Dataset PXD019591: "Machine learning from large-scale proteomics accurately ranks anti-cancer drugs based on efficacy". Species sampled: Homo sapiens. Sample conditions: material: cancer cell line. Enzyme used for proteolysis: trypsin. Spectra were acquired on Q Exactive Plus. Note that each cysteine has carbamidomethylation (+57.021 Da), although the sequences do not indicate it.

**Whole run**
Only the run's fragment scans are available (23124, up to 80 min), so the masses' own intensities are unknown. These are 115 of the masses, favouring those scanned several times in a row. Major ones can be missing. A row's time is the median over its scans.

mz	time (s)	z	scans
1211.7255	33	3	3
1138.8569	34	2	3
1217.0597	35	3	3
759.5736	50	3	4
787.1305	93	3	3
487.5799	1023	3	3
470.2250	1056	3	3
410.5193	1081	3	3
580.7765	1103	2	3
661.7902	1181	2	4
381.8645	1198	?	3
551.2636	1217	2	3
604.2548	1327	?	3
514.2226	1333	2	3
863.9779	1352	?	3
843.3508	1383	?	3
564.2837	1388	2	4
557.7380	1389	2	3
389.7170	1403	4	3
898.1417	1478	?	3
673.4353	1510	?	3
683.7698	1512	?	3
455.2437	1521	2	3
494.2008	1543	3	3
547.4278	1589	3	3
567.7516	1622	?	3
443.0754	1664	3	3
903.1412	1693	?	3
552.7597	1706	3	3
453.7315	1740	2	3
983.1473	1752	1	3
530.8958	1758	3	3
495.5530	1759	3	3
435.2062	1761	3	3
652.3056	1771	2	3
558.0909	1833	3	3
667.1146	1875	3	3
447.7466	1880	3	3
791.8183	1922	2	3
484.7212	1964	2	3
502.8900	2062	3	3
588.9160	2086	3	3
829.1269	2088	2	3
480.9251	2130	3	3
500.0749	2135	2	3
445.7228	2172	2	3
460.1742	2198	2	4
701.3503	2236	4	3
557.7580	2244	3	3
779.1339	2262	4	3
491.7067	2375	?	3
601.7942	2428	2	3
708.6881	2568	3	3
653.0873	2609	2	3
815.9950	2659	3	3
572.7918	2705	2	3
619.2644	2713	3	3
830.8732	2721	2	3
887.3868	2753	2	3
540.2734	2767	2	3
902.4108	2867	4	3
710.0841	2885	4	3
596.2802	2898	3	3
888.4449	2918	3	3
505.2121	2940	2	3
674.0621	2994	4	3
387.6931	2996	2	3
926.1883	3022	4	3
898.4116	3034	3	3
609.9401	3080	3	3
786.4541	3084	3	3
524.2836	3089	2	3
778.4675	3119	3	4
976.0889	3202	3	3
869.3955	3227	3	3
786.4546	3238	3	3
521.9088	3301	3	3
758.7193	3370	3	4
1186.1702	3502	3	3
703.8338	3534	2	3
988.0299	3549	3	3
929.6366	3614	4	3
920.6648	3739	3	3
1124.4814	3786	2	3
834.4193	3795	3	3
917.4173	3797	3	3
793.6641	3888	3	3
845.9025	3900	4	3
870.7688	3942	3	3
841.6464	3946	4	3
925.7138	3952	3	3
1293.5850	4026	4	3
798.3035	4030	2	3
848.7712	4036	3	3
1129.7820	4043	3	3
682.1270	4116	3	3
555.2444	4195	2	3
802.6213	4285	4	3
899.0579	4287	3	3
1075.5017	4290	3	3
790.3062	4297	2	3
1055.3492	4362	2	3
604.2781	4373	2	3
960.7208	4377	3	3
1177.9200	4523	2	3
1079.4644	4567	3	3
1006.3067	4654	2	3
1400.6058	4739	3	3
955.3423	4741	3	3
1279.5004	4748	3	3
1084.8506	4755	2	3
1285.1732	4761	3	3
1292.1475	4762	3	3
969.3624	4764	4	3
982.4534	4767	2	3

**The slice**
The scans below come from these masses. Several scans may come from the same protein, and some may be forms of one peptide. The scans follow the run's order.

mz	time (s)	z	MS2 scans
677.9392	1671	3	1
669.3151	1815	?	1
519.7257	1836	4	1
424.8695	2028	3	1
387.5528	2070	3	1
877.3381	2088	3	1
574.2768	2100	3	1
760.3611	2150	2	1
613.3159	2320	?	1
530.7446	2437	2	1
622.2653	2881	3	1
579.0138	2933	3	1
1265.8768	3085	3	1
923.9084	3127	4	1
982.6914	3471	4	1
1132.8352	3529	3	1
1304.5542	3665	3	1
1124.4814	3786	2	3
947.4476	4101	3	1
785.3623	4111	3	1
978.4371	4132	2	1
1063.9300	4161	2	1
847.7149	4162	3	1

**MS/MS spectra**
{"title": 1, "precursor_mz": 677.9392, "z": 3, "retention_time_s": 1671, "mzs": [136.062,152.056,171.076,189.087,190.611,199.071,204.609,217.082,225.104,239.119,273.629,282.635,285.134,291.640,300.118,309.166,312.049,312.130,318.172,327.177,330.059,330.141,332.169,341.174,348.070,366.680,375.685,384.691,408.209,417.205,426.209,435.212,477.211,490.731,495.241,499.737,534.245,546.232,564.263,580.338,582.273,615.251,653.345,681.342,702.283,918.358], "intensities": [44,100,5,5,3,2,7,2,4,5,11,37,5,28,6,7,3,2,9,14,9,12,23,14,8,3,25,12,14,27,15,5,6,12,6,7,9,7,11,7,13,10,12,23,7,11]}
Peak identities: 330.141 (y(3)+) | 477.211 (y(4)+) | 408.209 (b(4)+) | 204.609 (b(4)++) | 495.241 (b(5)+) | 582.273 (b(6)+) | 291.640 (b(6)++) | 681.342 (b(7)+) | 341.174 (b(7)++) | 312.130 (y(3)-H2O+) | 546.232 (y(5)-H2O+) | 239.119 (b(5)-H2O++) | 564.263 (b(6)-H2O+) | 282.635 (b(6)-H2O++) | 332.169 (b(7)-H2O++) | 375.685 (b(8)-H3PO4++) | 426.209 (b(9)-H3PO4++) | 490.731 (b(10)-H3PO4++) | 534.245 (b(11)-H3PO4++) | 653.345 (a(7)+) | 189.087 (internal ES-CO) | 199.071 (internal ES-H2O) | 217.082 (internal ES) | 285.134 (internal FH)
First choice: RGGHSSVS(+79.97)TESESSSFHSS [0.30] or RGGHSSVSTES(+79.97)ESSSFHSS [0.30] or RGGHSSVST(+79.97)ESESSSFHSS [0.20] or RGGHSSVSTESESSS(+79.97)FHSS [0.10] or something unlisted [0.10]
Same sequence; the site is what is uncertain.

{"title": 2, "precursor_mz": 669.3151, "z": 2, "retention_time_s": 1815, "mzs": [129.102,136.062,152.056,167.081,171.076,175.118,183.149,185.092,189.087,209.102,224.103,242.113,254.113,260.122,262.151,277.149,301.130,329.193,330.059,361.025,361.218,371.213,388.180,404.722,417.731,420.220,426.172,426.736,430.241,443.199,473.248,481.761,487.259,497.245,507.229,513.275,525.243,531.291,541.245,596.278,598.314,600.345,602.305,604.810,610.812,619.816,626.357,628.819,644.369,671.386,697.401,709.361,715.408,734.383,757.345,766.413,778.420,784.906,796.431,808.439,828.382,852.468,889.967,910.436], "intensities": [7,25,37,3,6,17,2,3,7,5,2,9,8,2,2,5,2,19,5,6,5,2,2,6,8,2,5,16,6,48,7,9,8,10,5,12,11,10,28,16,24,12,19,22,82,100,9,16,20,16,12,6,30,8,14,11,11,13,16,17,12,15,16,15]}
Peak identities: 175.118 (y(1)+) | 262.151 (y(2)+) | 361.218 (y(3)+) | 189.087 (b(2)+) | 260.122 (b(3)+) | 388.180 (b(4)+) | 525.243 (b(5)+) | 596.278 (b(6)+) | 709.361 (b(7)+) | 430.241 (y(4)-H3PO4+) | 531.291 (y(5)-H3PO4+) | 644.369 (y(6)-H3PO4+) | 715.408 (y(7)-H3PO4+) | 852.468 (y(8)-H3PO4+) | 426.736 (y(8)-H3PO4++) | 171.076 (b(2)-H2O+) | 242.113 (b(3)-H2O+) | 507.229 (b(5)-H2O+) | 497.245 (a(5)+)
First choice: TSAQHALTS(+79.97)VSR [0.90] or TSAQHALT(+79.97)SVSR [0.05]
Same sequence; the site is what is uncertain.

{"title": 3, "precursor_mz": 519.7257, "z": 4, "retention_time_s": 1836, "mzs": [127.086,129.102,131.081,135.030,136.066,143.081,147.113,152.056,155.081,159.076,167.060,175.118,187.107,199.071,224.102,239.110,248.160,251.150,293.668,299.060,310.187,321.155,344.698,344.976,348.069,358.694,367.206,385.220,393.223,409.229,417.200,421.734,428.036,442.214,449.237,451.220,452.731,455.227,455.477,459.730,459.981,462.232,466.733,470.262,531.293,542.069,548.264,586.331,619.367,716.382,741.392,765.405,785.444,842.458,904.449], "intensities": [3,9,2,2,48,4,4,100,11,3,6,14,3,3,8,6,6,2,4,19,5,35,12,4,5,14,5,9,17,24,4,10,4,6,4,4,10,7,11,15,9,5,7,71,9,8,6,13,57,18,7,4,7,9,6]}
Peak identities: 147.113 (y(1)+) | 248.160 (y(2)+) | 385.220 (y(3)+) | 741.392 (y(6)+) | 904.449 (y(7)+) | 452.731 (y(7)++) | 129.102 (y(1)-H2O+) | 367.206 (y(3)-H2O+)
First choice: TS(+79.97)S(+79.97)KHKEDVYENLHTK [0.35] or T(+79.97)S(+79.97)SKHKEDVYENLHTK [0.30] or T(+79.97)SS(+79.97)KHKEDVYENLHTK [0.25]
Same sequence; the site is what is uncertain.

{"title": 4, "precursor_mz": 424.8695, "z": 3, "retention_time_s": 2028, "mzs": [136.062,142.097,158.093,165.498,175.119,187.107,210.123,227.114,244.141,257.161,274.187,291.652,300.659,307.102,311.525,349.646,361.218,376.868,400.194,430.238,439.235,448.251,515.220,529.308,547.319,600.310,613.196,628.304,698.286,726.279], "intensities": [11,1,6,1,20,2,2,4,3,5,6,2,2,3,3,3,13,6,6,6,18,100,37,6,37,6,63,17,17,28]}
Peak identities: 175.119 (y(1)+) | 274.187 (y(2)+) | 361.218 (y(3)+) | 448.251 (y(4)+) | 547.319 (y(5)+) | 244.141 (b(2)+) | 613.196 (b(5)+) | 307.102 (b(5)++) | 726.279 (b(6)+) | 158.093 (y(1)-NH3+) | 257.161 (y(2)-NH3+) | 430.238 (y(4)-H2O+) | 529.308 (y(5)-H2O+) | 227.114 (b(2)-NH3+) | 400.194 (b(4)-H3PO4+) | 515.220 (b(5)-H3PO4+) | 628.304 (b(6)-H3PO4+) | 698.286 (a(6)+) | 187.107 (internal VS)
First choice: SRS(+79.97)SDIVSSVR [0.60] or SRSS(+79.97)DIVSSVR [0.35]
Same sequence; the site is what is uncertain.

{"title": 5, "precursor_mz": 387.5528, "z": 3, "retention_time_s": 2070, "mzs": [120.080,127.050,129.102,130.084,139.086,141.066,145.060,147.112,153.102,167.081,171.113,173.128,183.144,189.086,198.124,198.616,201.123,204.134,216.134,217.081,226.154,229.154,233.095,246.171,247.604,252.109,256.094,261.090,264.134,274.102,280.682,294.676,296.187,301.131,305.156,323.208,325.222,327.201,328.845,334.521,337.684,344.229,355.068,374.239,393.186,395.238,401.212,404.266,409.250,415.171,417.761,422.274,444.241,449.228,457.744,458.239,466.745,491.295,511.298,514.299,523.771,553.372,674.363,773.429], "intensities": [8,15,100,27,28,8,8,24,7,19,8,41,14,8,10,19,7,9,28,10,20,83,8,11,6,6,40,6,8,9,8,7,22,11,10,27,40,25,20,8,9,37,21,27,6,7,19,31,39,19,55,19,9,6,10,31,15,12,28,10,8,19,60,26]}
Peak identities: none made
First choice: no peptide assigned

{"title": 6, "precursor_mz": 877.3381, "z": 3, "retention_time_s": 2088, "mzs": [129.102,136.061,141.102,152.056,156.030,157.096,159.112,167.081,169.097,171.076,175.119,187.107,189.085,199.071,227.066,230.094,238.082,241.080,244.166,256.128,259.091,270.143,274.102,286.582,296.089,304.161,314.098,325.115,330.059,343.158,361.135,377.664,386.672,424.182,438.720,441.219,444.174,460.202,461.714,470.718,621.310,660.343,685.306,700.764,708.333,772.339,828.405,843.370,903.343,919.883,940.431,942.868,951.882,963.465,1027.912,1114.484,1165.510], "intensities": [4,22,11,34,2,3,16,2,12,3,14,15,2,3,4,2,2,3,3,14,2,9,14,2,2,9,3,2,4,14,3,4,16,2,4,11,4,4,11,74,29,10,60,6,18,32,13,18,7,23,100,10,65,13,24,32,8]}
Peak identities: 175.119 (y(1)+) | 304.161 (y(2)+) | 441.219 (y(3)+) | 685.306 (y(5)+) | 343.158 (y(5)++) | 772.339 (y(6)+) | 386.672 (y(6)++) | 843.370 (y(7)+) | 940.431 (y(8)+) | 470.718 (y(8)++) | 1114.484 (y(10)+) | 951.882 (y(17)++) | 187.107 (b(2)+) | 460.202 (b(5)+) | 621.310 (y(5)-CH4SO+) | 377.664 (y(6)-H2O++) | 438.720 (y(8)-CH4SO++) | 461.714 (y(8)-H2O++) | 963.465 (y(9)-CH4SO+) | 919.883 (y(17)-CH4SO++) | 942.868 (y(17)-H2O++) | 169.097 (b(2)-H2O+) | 270.143 (b(3)-H2O+) | 159.112 (a(2)+) | 171.076 (internal ST-H2O) | 189.085 (internal ST) | 241.080 (internal EE-H2O) | 256.128 (internal SPA) | 259.091 (internal EE) | 274.102 (internal TGD) | 361.135 (internal STGD)
First choice: VSTGDTS(+79.97)PCGTEEDSSPASPM(+15.99)HER [0.80] or VSTGDT(+79.97)SPCGTEEDSSPASPM(+15.99)HER [0.15]
Same sequence; the site is what is uncertain.

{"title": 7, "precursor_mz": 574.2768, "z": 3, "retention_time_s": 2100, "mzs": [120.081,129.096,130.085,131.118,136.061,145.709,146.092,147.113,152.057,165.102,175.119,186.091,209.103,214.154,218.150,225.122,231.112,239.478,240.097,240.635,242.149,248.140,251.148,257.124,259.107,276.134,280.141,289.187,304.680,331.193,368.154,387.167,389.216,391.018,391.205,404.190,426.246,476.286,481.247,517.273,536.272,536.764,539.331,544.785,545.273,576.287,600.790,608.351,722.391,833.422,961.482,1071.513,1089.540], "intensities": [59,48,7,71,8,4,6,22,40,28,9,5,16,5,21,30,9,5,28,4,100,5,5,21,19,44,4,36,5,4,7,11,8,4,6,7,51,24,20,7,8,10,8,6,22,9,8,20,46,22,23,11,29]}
Peak identities: 147.113 (y(1)+) | 218.150 (y(2)+) | 289.187 (y(3)+) | 426.246 (y(4)+) | 539.331 (y(5)+) | 242.149 (b(2)+) | 389.216 (b(3)+) | 517.273 (b(4)+) | 130.085 (y(1)-NH3+) | 608.351 (y(6)-H3PO4+) | 304.680 (y(6)-H3PO4++) | 722.391 (y(7)-H3PO4+) | 225.122 (b(2)-NH3+) | 214.154 (a(2)+) | 209.103 (internal HA) | 248.140 (internal QF-CO) | 251.148 (internal IH) | 257.124 (internal QQ) | 276.134 (internal QF) | 280.141 (internal HAA) | 404.190 (internal QFQ) | 120.081 (immonium F)
First choice: LQFQQQQNS(+79.97)IHAAK [0.99]

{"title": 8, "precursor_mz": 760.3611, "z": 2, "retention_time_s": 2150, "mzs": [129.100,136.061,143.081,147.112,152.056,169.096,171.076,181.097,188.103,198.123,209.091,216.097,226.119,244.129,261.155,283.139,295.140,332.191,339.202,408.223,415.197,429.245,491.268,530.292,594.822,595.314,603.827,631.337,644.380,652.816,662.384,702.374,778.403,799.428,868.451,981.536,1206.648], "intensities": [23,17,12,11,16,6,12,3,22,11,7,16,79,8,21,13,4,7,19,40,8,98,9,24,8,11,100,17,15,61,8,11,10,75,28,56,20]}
Peak identities: 147.112 (y(1)+) | 261.155 (y(2)+) | 332.191 (y(3)+) | 429.245 (y(4)+) | 530.292 (y(5)+) | 631.337 (y(6)+) | 702.374 (y(7)+) | 799.428 (y(8)+) | 652.816 (y(12)++) | 216.097 (b(2)+) | 129.100 (y(1)-H2O+) | 244.129 (y(2)-NH3+) | 868.451 (y(9)-H3PO4+) | 981.536 (y(10)-H3PO4+) | 491.268 (y(10)-H3PO4++) | 1206.648 (y(12)-H3PO4+) | 603.827 (y(12)-H3PO4++) | 295.140 (b(3)-H2O+) | 188.103 (a(2)+) | 169.096 (internal PA) | 198.123 (internal PQ-CO) | 226.119 (internal PQ) | 283.139 (internal PAN) | 339.202 (internal PQL)
First choice: NTPQLS(+79.97)PATTPANK [0.99]

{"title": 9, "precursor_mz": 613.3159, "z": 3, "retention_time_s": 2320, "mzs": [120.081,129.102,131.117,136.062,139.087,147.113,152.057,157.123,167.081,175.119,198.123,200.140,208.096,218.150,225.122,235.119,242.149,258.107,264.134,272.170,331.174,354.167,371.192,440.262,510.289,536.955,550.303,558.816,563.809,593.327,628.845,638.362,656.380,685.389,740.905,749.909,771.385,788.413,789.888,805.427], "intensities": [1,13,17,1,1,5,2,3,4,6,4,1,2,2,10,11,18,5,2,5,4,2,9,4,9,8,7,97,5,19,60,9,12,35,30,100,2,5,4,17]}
Peak identities: 175.119 (y(1)+) | 272.170 (y(2)+) | 440.262 (y(4)+) | 638.362 (y(6)+) | 510.289 (y(10)++) | 558.816 (y(11)++) | 242.149 (b(2)+) | 371.192 (b(3)+) | 550.303 (y(11)-NH3++) | 593.327 (y(12)-H3PO4++) | 628.845 (y(13)-H3PO4++) | 685.389 (y(14)-H3PO4++) | 749.909 (y(15)-H3PO4++) | 789.888 (y(15)-H2O++) | 225.122 (b(2)-NH3+) | 354.167 (b(3)-NH3+) | 258.107 (internal QE)
First choice: LQELAS(+79.97)PPAGRPTPAPR [0.99]

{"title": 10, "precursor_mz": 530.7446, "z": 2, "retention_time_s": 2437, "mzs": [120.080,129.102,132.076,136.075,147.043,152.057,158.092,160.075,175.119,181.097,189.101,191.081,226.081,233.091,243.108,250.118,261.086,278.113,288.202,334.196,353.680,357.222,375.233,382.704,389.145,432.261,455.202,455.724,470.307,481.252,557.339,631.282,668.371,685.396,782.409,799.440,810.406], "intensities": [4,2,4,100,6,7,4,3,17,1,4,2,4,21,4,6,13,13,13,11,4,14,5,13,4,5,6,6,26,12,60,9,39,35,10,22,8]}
Peak identities: 175.119 (y(1)+) | 288.202 (y(2)+) | 455.202 (y(3)+) | 278.113 (b(2)+) | 158.092 (y(1)-NH3+) | 357.222 (y(3)-H3PO4+) | 470.307 (y(4)-H3PO4+) | 557.339 (y(5)-H3PO4+) | 685.396 (y(6)-H3PO4+) | 799.440 (y(7)-H3PO4+) | 261.086 (b(2)-NH3+) | 389.145 (b(3)-NH3+) | 250.118 (a(2)+) | 243.108 (internal NQ) | 136.075 (immonium Y)
First choice: YNQSIS(+79.97)LR [0.98]

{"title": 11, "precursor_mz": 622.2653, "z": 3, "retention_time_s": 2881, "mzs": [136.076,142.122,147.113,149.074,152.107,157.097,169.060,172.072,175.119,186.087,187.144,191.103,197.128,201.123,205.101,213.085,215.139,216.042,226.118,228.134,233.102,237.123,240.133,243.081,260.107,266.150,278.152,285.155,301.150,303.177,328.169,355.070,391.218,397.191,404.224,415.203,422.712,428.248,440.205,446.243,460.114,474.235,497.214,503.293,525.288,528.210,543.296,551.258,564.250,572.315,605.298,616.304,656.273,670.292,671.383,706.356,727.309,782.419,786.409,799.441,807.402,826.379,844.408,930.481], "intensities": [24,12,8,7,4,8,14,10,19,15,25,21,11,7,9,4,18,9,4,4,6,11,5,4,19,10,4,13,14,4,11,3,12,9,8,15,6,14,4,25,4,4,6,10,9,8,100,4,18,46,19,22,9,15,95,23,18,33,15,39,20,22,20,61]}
Peak identities: 147.113 (y(1)+) | 278.152 (y(2)+) | 446.243 (y(4)+) | 543.296 (y(5)+) | 706.356 (y(6)+) | 807.402 (y(7)+) | 186.087 (b(2)+) | 169.060 (b(2)-NH3+) | 266.150 (internal PPA) | 285.155 (internal GNI) | 397.191 (internal PPAM) | 460.114 (internal SEY(+79.97)) | 136.076 (immonium Y) | 216.042 (immonium Y(ph))
First choice: GQESEY(+79.97)GNITYPPAMK [0.50] or GQES(+79.97)EYGNITYPPAMK [0.40]
Same sequence; the site is what is uncertain.

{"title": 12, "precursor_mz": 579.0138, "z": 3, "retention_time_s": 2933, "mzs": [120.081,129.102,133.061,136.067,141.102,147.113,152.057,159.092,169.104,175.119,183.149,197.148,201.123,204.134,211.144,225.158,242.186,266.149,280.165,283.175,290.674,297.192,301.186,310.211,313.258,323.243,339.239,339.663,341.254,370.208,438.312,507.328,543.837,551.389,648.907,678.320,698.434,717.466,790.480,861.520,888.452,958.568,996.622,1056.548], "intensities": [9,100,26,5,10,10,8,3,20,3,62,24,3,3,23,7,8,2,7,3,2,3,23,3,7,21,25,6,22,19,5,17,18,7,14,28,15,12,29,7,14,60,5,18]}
Peak identities: 147.113 (y(1)+) | 204.134 (y(2)+) | 301.186 (y(3)+) | 678.320 (y(6)+) | 339.663 (y(6)++) | 888.452 (y(8)+) | 1056.548 (y(10)+) | 242.186 (b(2)+) | 341.254 (b(3)+) | 438.312 (b(4)+) | 551.389 (b(5)+) | 129.102 (y(1)-H2O+) | 283.175 (y(3)-H2O+) | 370.208 (y(4)-H3PO4+) | 290.674 (y(6)-H3PO4++) | 790.480 (y(8)-H3PO4+) | 861.520 (y(9)-H3PO4+) | 958.568 (y(10)-H3PO4+) | 543.837 (y(11)-H3PO4++) | 648.907 (y(13)-H3PO4++) | 698.434 (y(14)-H3PO4++) | 225.158 (b(2)-NH3+) | 323.243 (b(3)-H2O+) | 211.144 (b(4)-NH3++) | 717.466 (b(14)-H3PO4++) | 313.258 (a(3)+) | 266.149 (internal PAP) | 297.192 (internal KPA) | 310.211 (internal LVP) | 339.239 (internal PIK) | 507.328 (internal PIKPA)
First choice: KLVPIKPAPLPLS(+79.97)PGK [0.99]

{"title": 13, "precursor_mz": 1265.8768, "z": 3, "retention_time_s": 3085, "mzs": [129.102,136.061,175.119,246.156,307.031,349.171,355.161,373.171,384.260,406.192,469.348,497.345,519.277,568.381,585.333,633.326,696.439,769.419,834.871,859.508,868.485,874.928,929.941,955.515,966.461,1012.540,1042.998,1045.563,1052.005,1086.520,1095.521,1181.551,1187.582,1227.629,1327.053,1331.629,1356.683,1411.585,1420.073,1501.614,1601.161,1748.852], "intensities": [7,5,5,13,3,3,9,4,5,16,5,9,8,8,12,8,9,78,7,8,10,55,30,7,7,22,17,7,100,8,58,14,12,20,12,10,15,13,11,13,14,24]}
Peak identities: 175.119 (y(1)+) | 246.156 (y(2)+) | 585.333 (y(5)+) | 769.419 (y(7)+) | 868.485 (y(8)+) | 955.515 (y(9)+) | 1012.540 (y(10)+) | 1227.629 (y(12)+) | 1356.683 (y(13)+) | 1748.852 (y(17)+) | 874.928 (y(17)++) | 1052.005 (y(20)++) | 1095.521 (y(21)++) | 1187.582 (y(23)++) | 373.171 (b(4)+) | 1042.998 (y(20)-H2O++) | 1086.520 (y(21)-H2O++) | 355.161 (b(4)-H2O+)
First choice: VADSSSFDEDS(+79.97)SDALSPEQPASHESQGSVPSPLEAR [0.25] or VADSSS(+79.97)FDEDSSDALSPEQPASHESQGSVPSPLEAR [0.20] or VADSSSFDEDSS(+79.97)DALSPEQPASHESQGSVPSPLEAR [0.15] or VADSS(+79.97)SFDEDSSDALSPEQPASHESQGSVPSPLEAR [0.15] or something unlisted [0.25]
Same sequence; the site is what is uncertain.

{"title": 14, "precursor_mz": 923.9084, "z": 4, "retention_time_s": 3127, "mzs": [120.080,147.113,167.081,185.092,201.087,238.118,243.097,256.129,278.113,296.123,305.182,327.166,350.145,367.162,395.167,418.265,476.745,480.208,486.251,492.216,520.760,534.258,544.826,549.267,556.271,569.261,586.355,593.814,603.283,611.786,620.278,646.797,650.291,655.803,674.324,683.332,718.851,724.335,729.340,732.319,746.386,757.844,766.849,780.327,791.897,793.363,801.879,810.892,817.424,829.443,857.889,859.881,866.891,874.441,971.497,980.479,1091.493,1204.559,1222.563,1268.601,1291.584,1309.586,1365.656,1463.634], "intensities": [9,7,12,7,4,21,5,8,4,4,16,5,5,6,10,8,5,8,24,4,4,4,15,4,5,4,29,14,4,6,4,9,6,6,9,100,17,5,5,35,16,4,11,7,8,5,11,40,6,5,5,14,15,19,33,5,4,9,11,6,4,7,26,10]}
Peak identities: 147.113 (y(1)+) | 305.182 (y(3)+) | 418.265 (y(4)+) | 586.355 (y(6)+) | 746.386 (y(7)+) | 817.424 (y(8)+) | 874.441 (y(9)+) | 971.497 (y(10)+) | 486.251 (y(10)++) | 1463.634 (y(16)+) | 732.319 (y(16)++) | 859.881 (y(19)++) | 243.097 (b(2)+) | 569.261 (b(6)+) | 1222.563 (b(12)+) | 611.786 (b(12)++) | 520.760 (y(11)-H3PO4++) | 549.267 (y(12)-H3PO4++) | 1268.601 (y(15)-H3PO4+) | 1365.656 (y(16)-H3PO4+) | 683.332 (y(16)-H3PO4++) | 718.851 (y(17)-H3PO4++) | 810.892 (y(19)-H3PO4++) | 480.208 (b(5)-H2O+) | 1204.559 (b(12)-H2O+) | 1291.584 (b(13)-H2O+) | 646.797 (b(13)-NH3++) | 167.081 (internal PS-H2O) | 185.092 (internal PS) | 201.087 (internal AE) | 238.118 (internal PSA-H2O) | 256.129 (internal PSA) | 327.166 (internal PSAA) | 556.271 (internal PSAATQ) | 120.080 (immonium F)
First choice: (+42.01)-AEPSAATQSHSISSSSFGAEPSAPGGGGS(+79.97)PGACPALGTK [0.90]

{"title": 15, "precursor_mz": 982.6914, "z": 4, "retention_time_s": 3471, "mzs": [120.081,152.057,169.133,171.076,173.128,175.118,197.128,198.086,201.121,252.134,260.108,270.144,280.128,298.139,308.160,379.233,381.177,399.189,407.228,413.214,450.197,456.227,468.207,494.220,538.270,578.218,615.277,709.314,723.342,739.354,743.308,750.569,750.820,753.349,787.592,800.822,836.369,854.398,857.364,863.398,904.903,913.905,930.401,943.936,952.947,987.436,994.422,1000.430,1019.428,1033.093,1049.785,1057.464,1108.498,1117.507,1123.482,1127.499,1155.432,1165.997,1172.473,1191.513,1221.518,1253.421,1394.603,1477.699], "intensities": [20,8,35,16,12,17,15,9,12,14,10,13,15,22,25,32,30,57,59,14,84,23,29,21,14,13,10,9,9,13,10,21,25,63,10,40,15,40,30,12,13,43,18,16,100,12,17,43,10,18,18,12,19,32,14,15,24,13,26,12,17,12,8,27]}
Peak identities: 413.214 (y(3)+) | 753.349 (y(6)+) | 854.398 (y(7)+) | 399.189 (y(10)+++) | 1477.699 (y(13)+) | 739.354 (y(13)++) | 1394.603 (y(27)++) | 308.160 (b(3)+) | 407.228 (b(4)+) | 538.270 (b(5)+) | 723.342 (b(7)+) | 952.947 (y(18)-H3PO4++) | 1117.507 (y(22)-H3PO4++) | 1221.518 (y(23)-H2O++) | 863.398 (b(9)-H2O+) | 1123.482 (b(11)-NH3+) | 379.233 (a(4)+) | 456.227 (internal PVMQ) | 120.081 (immonium F)
First choice: (-17.03)-QVPVMQGTGMQGASIQGGSQPGGFS(+79.97)PGQNQVTPQDHEK [0.90]

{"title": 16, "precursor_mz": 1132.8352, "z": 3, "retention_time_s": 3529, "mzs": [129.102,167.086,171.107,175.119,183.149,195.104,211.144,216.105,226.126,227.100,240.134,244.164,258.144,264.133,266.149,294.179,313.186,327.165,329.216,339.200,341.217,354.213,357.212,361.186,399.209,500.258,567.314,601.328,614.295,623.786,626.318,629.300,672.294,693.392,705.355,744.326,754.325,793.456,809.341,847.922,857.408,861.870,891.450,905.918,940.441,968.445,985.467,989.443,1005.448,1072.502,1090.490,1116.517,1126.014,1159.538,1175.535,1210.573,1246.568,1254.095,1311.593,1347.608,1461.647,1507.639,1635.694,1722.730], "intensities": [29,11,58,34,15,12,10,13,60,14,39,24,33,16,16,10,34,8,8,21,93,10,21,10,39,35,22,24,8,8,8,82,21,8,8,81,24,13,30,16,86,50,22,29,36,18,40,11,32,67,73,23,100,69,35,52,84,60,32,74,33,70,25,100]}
Peak identities: 175.119 (y(1)+) | 399.209 (y(3)+) | 500.258 (y(4)+) | 629.300 (y(5)+) | 744.326 (y(6)+) | 857.408 (y(7)+) | 985.467 (y(8)+) | 1072.502 (y(9)+) | 1159.538 (y(10)+) | 1246.568 (y(11)+) | 623.786 (y(11)++) | 1347.608 (y(12)+) | 1507.639 (y(13)+) | 754.325 (y(13)++) | 1635.694 (y(14)+) | 1722.730 (y(15)+) | 861.870 (y(15)++) | 1005.448 (y(18)++) | 1090.490 (y(20)++) | 1126.014 (y(21)++) | 968.445 (y(8)-NH3+) | 809.341 (y(14)-H2O++) | 244.164 (a(3)+) | 240.134 (internal SGI-H2O) | 258.144 (internal SGI)
First choice: IGTS(+79.97)TSFDSGIAGLSSISQCTSSSQLDETSHR [0.30] or IGTSTS(+79.97)FDSGIAGLSSISQCTSSSQLDETSHR [0.20] or IGTSTSFDS(+79.97)GIAGLSSISQCTSSSQLDETSHR [0.20] or IGTST(+79.97)SFDSGIAGLSSISQCTSSSQLDETSHR [0.15] or something unlisted [0.15]
Same sequence; the site is what is uncertain.

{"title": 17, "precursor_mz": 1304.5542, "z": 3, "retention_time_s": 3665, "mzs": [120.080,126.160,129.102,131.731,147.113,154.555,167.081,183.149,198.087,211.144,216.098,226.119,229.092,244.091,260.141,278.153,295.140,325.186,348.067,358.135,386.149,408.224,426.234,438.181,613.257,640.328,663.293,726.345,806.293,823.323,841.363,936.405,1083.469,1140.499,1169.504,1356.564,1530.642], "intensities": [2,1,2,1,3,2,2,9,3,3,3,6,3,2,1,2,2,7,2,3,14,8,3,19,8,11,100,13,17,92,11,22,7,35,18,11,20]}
Peak identities: 147.113 (y(1)+) | 278.153 (y(2)+) | 438.181 (y(3)+) | 663.293 (y(5)+) | 823.323 (y(6)+) | 936.405 (y(7)+) | 1083.469 (y(8)+) | 1140.499 (y(9)+) | 1356.564 (y(11)+) | 1530.642 (y(13)+) | 260.141 (y(2)-H2O+) | 226.119 (b(3)-H3PO4+) | 613.257 (b(7)-H3PO4+) | 726.345 (b(8)-H3PO4+) | 806.293 (b(8)-H2O+) | 841.363 (b(9)-H3PO4+) | 129.102 (a(2)+) | 183.149 (internal PI-CO) | 198.087 (internal NT-H2O) | 211.144 (internal PI) | 216.098 (internal NT) | 229.092 (internal NN) | 244.091 (internal NE) | 325.186 (internal PIN) | 358.135 (internal NNE) | 386.149 (internal CPQ) | 426.234 (internal TPIN) | 640.328 (internal PINTVD) | 120.080 (immonium F)
First choice: VGS(+79.97)QGSDLDSSATPINTVDVNNESSSEGFICPQCMK as its M+1 isotope [0.45] or VGSQGS(+79.97)DLDSSATPINTVDVNNESSSEGFICPQCMK as its M+1 isotope [0.30] or VGSQGSDLDSSAT(+79.97)PINTVDVNNESSSEGFICPQCMK as its M+1 isotope [0.05] or something unlisted [0.20]
Same sequence; the site is what is uncertain.

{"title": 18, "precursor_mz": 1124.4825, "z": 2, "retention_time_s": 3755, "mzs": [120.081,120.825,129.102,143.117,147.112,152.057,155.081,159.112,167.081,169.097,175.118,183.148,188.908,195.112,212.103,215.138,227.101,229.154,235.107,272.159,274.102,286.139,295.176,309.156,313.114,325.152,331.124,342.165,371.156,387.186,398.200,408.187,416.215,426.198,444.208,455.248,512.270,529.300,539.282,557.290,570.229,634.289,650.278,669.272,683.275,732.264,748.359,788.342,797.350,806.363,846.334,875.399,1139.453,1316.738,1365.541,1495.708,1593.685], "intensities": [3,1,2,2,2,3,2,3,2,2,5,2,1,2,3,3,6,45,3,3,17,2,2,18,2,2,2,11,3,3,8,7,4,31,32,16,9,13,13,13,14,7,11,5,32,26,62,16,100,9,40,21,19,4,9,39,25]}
Peak identities: 175.118 (y(1)+) | 570.229 (y(4)+) | 797.350 (y(6)+) | 416.215 (b(4)+) | 1139.453 (b(10)+) | 398.200 (b(4)-H2O+)
First choice: ADTKAQT(+79.97)DIDSPQNLVT(+79.97)DR [0.45] or ADTKAQT(+79.97)DIDS(+79.97)PQNLVTDR [0.25] or ADTKAQTDIDS(+79.97)PQNLVT(+79.97)DR [0.05] or something unlisted [0.25]
Same sequence; the site is what is uncertain.

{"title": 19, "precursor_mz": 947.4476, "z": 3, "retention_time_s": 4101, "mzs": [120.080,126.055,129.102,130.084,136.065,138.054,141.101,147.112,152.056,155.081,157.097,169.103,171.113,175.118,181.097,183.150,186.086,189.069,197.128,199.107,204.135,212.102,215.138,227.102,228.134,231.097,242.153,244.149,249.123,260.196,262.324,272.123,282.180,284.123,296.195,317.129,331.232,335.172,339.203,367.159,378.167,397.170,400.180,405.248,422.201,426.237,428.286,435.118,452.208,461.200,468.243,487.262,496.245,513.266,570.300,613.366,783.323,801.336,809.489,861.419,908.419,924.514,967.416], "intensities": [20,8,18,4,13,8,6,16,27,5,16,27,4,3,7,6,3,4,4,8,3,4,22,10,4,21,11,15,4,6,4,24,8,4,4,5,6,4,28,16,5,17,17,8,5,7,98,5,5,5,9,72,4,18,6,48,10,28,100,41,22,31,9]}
Peak identities: 147.112 (y(1)+) | 260.196 (y(2)+) | 331.232 (y(3)+) | 428.286 (y(4)+) | 613.366 (y(6)+) | 809.489 (y(8)+) | 405.248 (y(8)++) | 924.514 (y(9)+) | 231.097 (b(2)+) | 378.167 (b(3)+) | 908.419 (b(8)+) | 129.102 (y(1)-H2O+) | 130.084 (y(1)-NH3+) | 861.419 (y(17)-H3PO4++) | 461.200 (b(4)-H2O+) | 157.097 (internal VG) | 171.113 (internal PT-CO) | 181.097 (internal PT-H2O) | 186.086 (internal QG) | 189.069 (internal GM) | 197.128 (internal PV) | 199.107 (internal PT) | 249.123 (internal FT) | 282.180 (internal PAL) | 317.129 (internal QGM) | 120.080 (immonium F)
First choice: TEFTQGMILPTMNGES(+79.97)VDPVGQPALK [0.75] or TEFTQGMILPT(+79.97)MNGESVDPVGQPALK [0.15]
Same sequence; the site is what is uncertain.

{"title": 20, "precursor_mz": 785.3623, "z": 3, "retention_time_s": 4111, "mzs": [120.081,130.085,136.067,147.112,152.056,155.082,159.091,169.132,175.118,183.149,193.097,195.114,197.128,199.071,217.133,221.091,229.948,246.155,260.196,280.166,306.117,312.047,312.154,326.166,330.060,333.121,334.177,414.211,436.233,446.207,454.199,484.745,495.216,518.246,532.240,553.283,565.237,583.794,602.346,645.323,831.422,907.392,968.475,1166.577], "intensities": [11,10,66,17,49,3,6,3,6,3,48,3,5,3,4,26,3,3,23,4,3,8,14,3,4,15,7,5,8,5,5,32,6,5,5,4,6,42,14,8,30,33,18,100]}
Peak identities: 147.112 (y(1)+) | 260.196 (y(2)+) | 602.346 (y(5)+) | 831.422 (y(8)+) | 968.475 (y(9)+) | 484.745 (y(9)++) | 1166.577 (y(11)+) | 583.794 (y(11)++) | 221.091 (b(2)+) | 334.177 (b(3)+) | 130.085 (y(1)-NH3+) | 532.240 (b(5)-H3PO4+) | 645.323 (b(6)-H3PO4+) | 193.097 (a(2)+) | 333.121 (internal NSM) | 446.207 (internal LNSM) | 565.237 (internal PTHGGD)
First choice: GYLT(+79.97)DLNSMIPTHGGDINDIK [0.50] or GYLTDLNS(+79.97)MIPTHGGDINDIK [0.50]
Same sequence; the site is what is uncertain.

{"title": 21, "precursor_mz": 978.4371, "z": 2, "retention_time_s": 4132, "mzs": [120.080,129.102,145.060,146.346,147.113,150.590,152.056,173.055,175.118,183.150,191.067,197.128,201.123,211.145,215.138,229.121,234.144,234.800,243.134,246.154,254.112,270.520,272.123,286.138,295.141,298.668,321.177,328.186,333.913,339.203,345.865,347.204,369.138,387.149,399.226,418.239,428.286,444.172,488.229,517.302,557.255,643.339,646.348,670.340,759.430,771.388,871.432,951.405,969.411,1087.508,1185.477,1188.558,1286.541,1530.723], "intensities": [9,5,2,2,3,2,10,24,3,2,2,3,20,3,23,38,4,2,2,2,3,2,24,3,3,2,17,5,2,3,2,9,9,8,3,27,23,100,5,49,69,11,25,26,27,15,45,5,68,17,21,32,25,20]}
Peak identities: 175.118 (y(1)+) | 246.154 (y(2)+) | 347.204 (y(3)+) | 418.239 (y(4)+) | 517.302 (y(5)+) | 646.348 (y(6)+) | 759.430 (y(7)+) | 229.121 (b(2)+) | 328.186 (b(3)+) | 1530.723 (y(14)-H3PO4+) | 201.123 (a(2)+)
First choice: DLVTDS(+79.97)DEEILEVATAR [0.55] or DLVT(+79.97)DSDEEILEVATAR [0.35]
Same sequence; the site is what is uncertain.

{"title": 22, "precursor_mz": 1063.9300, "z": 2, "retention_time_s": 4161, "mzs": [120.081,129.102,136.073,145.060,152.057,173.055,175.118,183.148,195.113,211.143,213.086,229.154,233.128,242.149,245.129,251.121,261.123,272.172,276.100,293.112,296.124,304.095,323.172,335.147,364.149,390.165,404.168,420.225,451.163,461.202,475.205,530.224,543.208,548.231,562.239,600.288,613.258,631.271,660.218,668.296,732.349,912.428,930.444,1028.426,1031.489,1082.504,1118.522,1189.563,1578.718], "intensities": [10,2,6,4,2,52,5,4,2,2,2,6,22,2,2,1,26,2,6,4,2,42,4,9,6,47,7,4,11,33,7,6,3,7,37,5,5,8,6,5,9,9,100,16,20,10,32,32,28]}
Peak identities: none made
First choice: unassigned

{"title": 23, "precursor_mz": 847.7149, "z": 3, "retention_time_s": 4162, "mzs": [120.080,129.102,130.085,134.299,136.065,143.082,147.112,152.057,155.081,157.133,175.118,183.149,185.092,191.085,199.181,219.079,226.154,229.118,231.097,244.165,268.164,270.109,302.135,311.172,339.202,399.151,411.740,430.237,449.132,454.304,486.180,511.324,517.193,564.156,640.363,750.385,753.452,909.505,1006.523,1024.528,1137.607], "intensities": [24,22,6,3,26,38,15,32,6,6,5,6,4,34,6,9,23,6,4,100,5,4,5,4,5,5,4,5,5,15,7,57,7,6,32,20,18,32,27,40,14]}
Peak identities: 147.112 (y(1)+) | 244.165 (y(2)+) | 454.304 (y(4)+) | 511.324 (y(5)+) | 640.363 (y(6)+) | 753.452 (y(7)+) | 219.079 (b(2)+) | 449.132 (b(4)+) | 564.156 (b(5)+) | 129.102 (y(1)-H2O+) | 130.085 (y(1)-NH3+) | 226.154 (y(2)-H2O+) | 411.740 (y(8)-H3PO4++) | 909.505 (y(9)-H3PO4+) | 1024.528 (y(10)-H3PO4+) | 1137.607 (y(11)-H3PO4+) | 191.085 (a(2)+) | 143.082 (internal AA) | 155.081 (internal GP) | 229.118 (internal LD) | 231.097 (internal TE) | 268.164 (internal GPL) | 302.135 (internal TEA)
First choice: SMDDDSGLTEAALLDSS(+79.97)LEGPLPK [0.55] or SMDDDSGLTEAALLDS(+79.97)SLEGPLPK [0.45]
Same sequence; the site is what is uncertain.

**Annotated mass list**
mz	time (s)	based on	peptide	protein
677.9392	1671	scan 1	RGGHSSVS(+79.97)TESESSSFHSS (site uncertain)	CXCR4
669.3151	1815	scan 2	TSAQHALTS(+79.97)VSR (site uncertain)	CXCR4
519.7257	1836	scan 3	TS(+79.97)S(+79.97)KHKEDVYENLHTK (site uncertain)	PTPN6
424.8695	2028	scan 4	SRS(+79.97)SDIVSSVR (site uncertain)	GAPVD1
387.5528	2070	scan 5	unlabelled	-
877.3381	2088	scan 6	VSTGDTS(+79.97)PCGTEEDSSPASPM(+15.99)HER (site uncertain)	KIAA0930
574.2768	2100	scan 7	LQFQQQQNS(+79.97)IHAAK	ZC3H14
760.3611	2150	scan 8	NTPQLS(+79.97)PATTPANK	GAPVD1
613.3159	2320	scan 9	LQELAS(+79.97)PPAGRPTPAPR	MICALL1
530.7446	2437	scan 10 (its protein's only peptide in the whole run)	YNQSIS(+79.97)LR	XPR1 (rests on one peptide)
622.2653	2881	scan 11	GQESEY(+79.97)GNITYPPAMK (site uncertain)	PTPN6
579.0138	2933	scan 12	KLVPIKPAPLPLS(+79.97)PGK	SP2
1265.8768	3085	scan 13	VADSSSFDEDS(+79.97)SDALSPEQPASHESQGSVPSPLEAR (only a guess)	MRTFA, if the peptide is right
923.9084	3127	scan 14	(+42.01)-AEPSAATQSHSISSSSFGAEPSAPGGGGS(+79.97)PGACPALGTK	RTN3
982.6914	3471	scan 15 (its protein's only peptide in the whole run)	(-17.03)-QVPVMQGTGMQGASIQGGSQPGGFS(+79.97)PGQNQVTPQDHEK	CSTF2 (rests on one peptide)
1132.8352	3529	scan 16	IGTS(+79.97)TSFDSGIAGLSSISQCTSSSQLDETSHR (site uncertain)	KIF20A
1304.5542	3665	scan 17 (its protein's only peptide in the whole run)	VGS(+79.97)QGSDLDSSATPINTVDVNNESSSEGFICPQCMK as its M+1 isotope (only a guess)	EEA1, if the peptide is right (rests on one peptide)
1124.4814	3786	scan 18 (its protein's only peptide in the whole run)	ADTKAQT(+79.97)DIDSPQNLVT(+79.97)DR (only a guess)	TNN, if the peptide is right (rests on one peptide)
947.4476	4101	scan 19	TEFTQGMILPTMNGES(+79.97)VDPVGQPALK (site uncertain)	AHSA1
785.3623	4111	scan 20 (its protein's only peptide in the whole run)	GYLT(+79.97)DLNSMIPTHGGDINDIK (site uncertain)	PRPF6 (rests on one peptide)
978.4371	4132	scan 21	DLVTDS(+79.97)DEEILEVATAR (site uncertain)	NFATC2IP
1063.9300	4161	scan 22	unlabelled	-
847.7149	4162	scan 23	SMDDDSGLTEAALLDSS(+79.97)LEGPLPK (site uncertain)	SYMPK

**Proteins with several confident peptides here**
- Scans 1 and 2: 2 peptides of C-X-C chemokine receptor type 4 (CXCR4, P61073). These scans cover residues 311-322 and 334-352 of its 352 residues.
- Scans 3 and 11: 2 peptides of Tyrosine-protein phosphatase non-receptor type 6 (PTPN6, P29350). These scans cover residues 531-546 and 555-570 of its 595 residues.
- Scans 4 and 8: 2 peptides of GTPase-activating protein and VPS9 domain-containing protein 1 (GAPVD1, Q14C86). These scans cover residues 461-474 and 900-910 of its 1478 residues.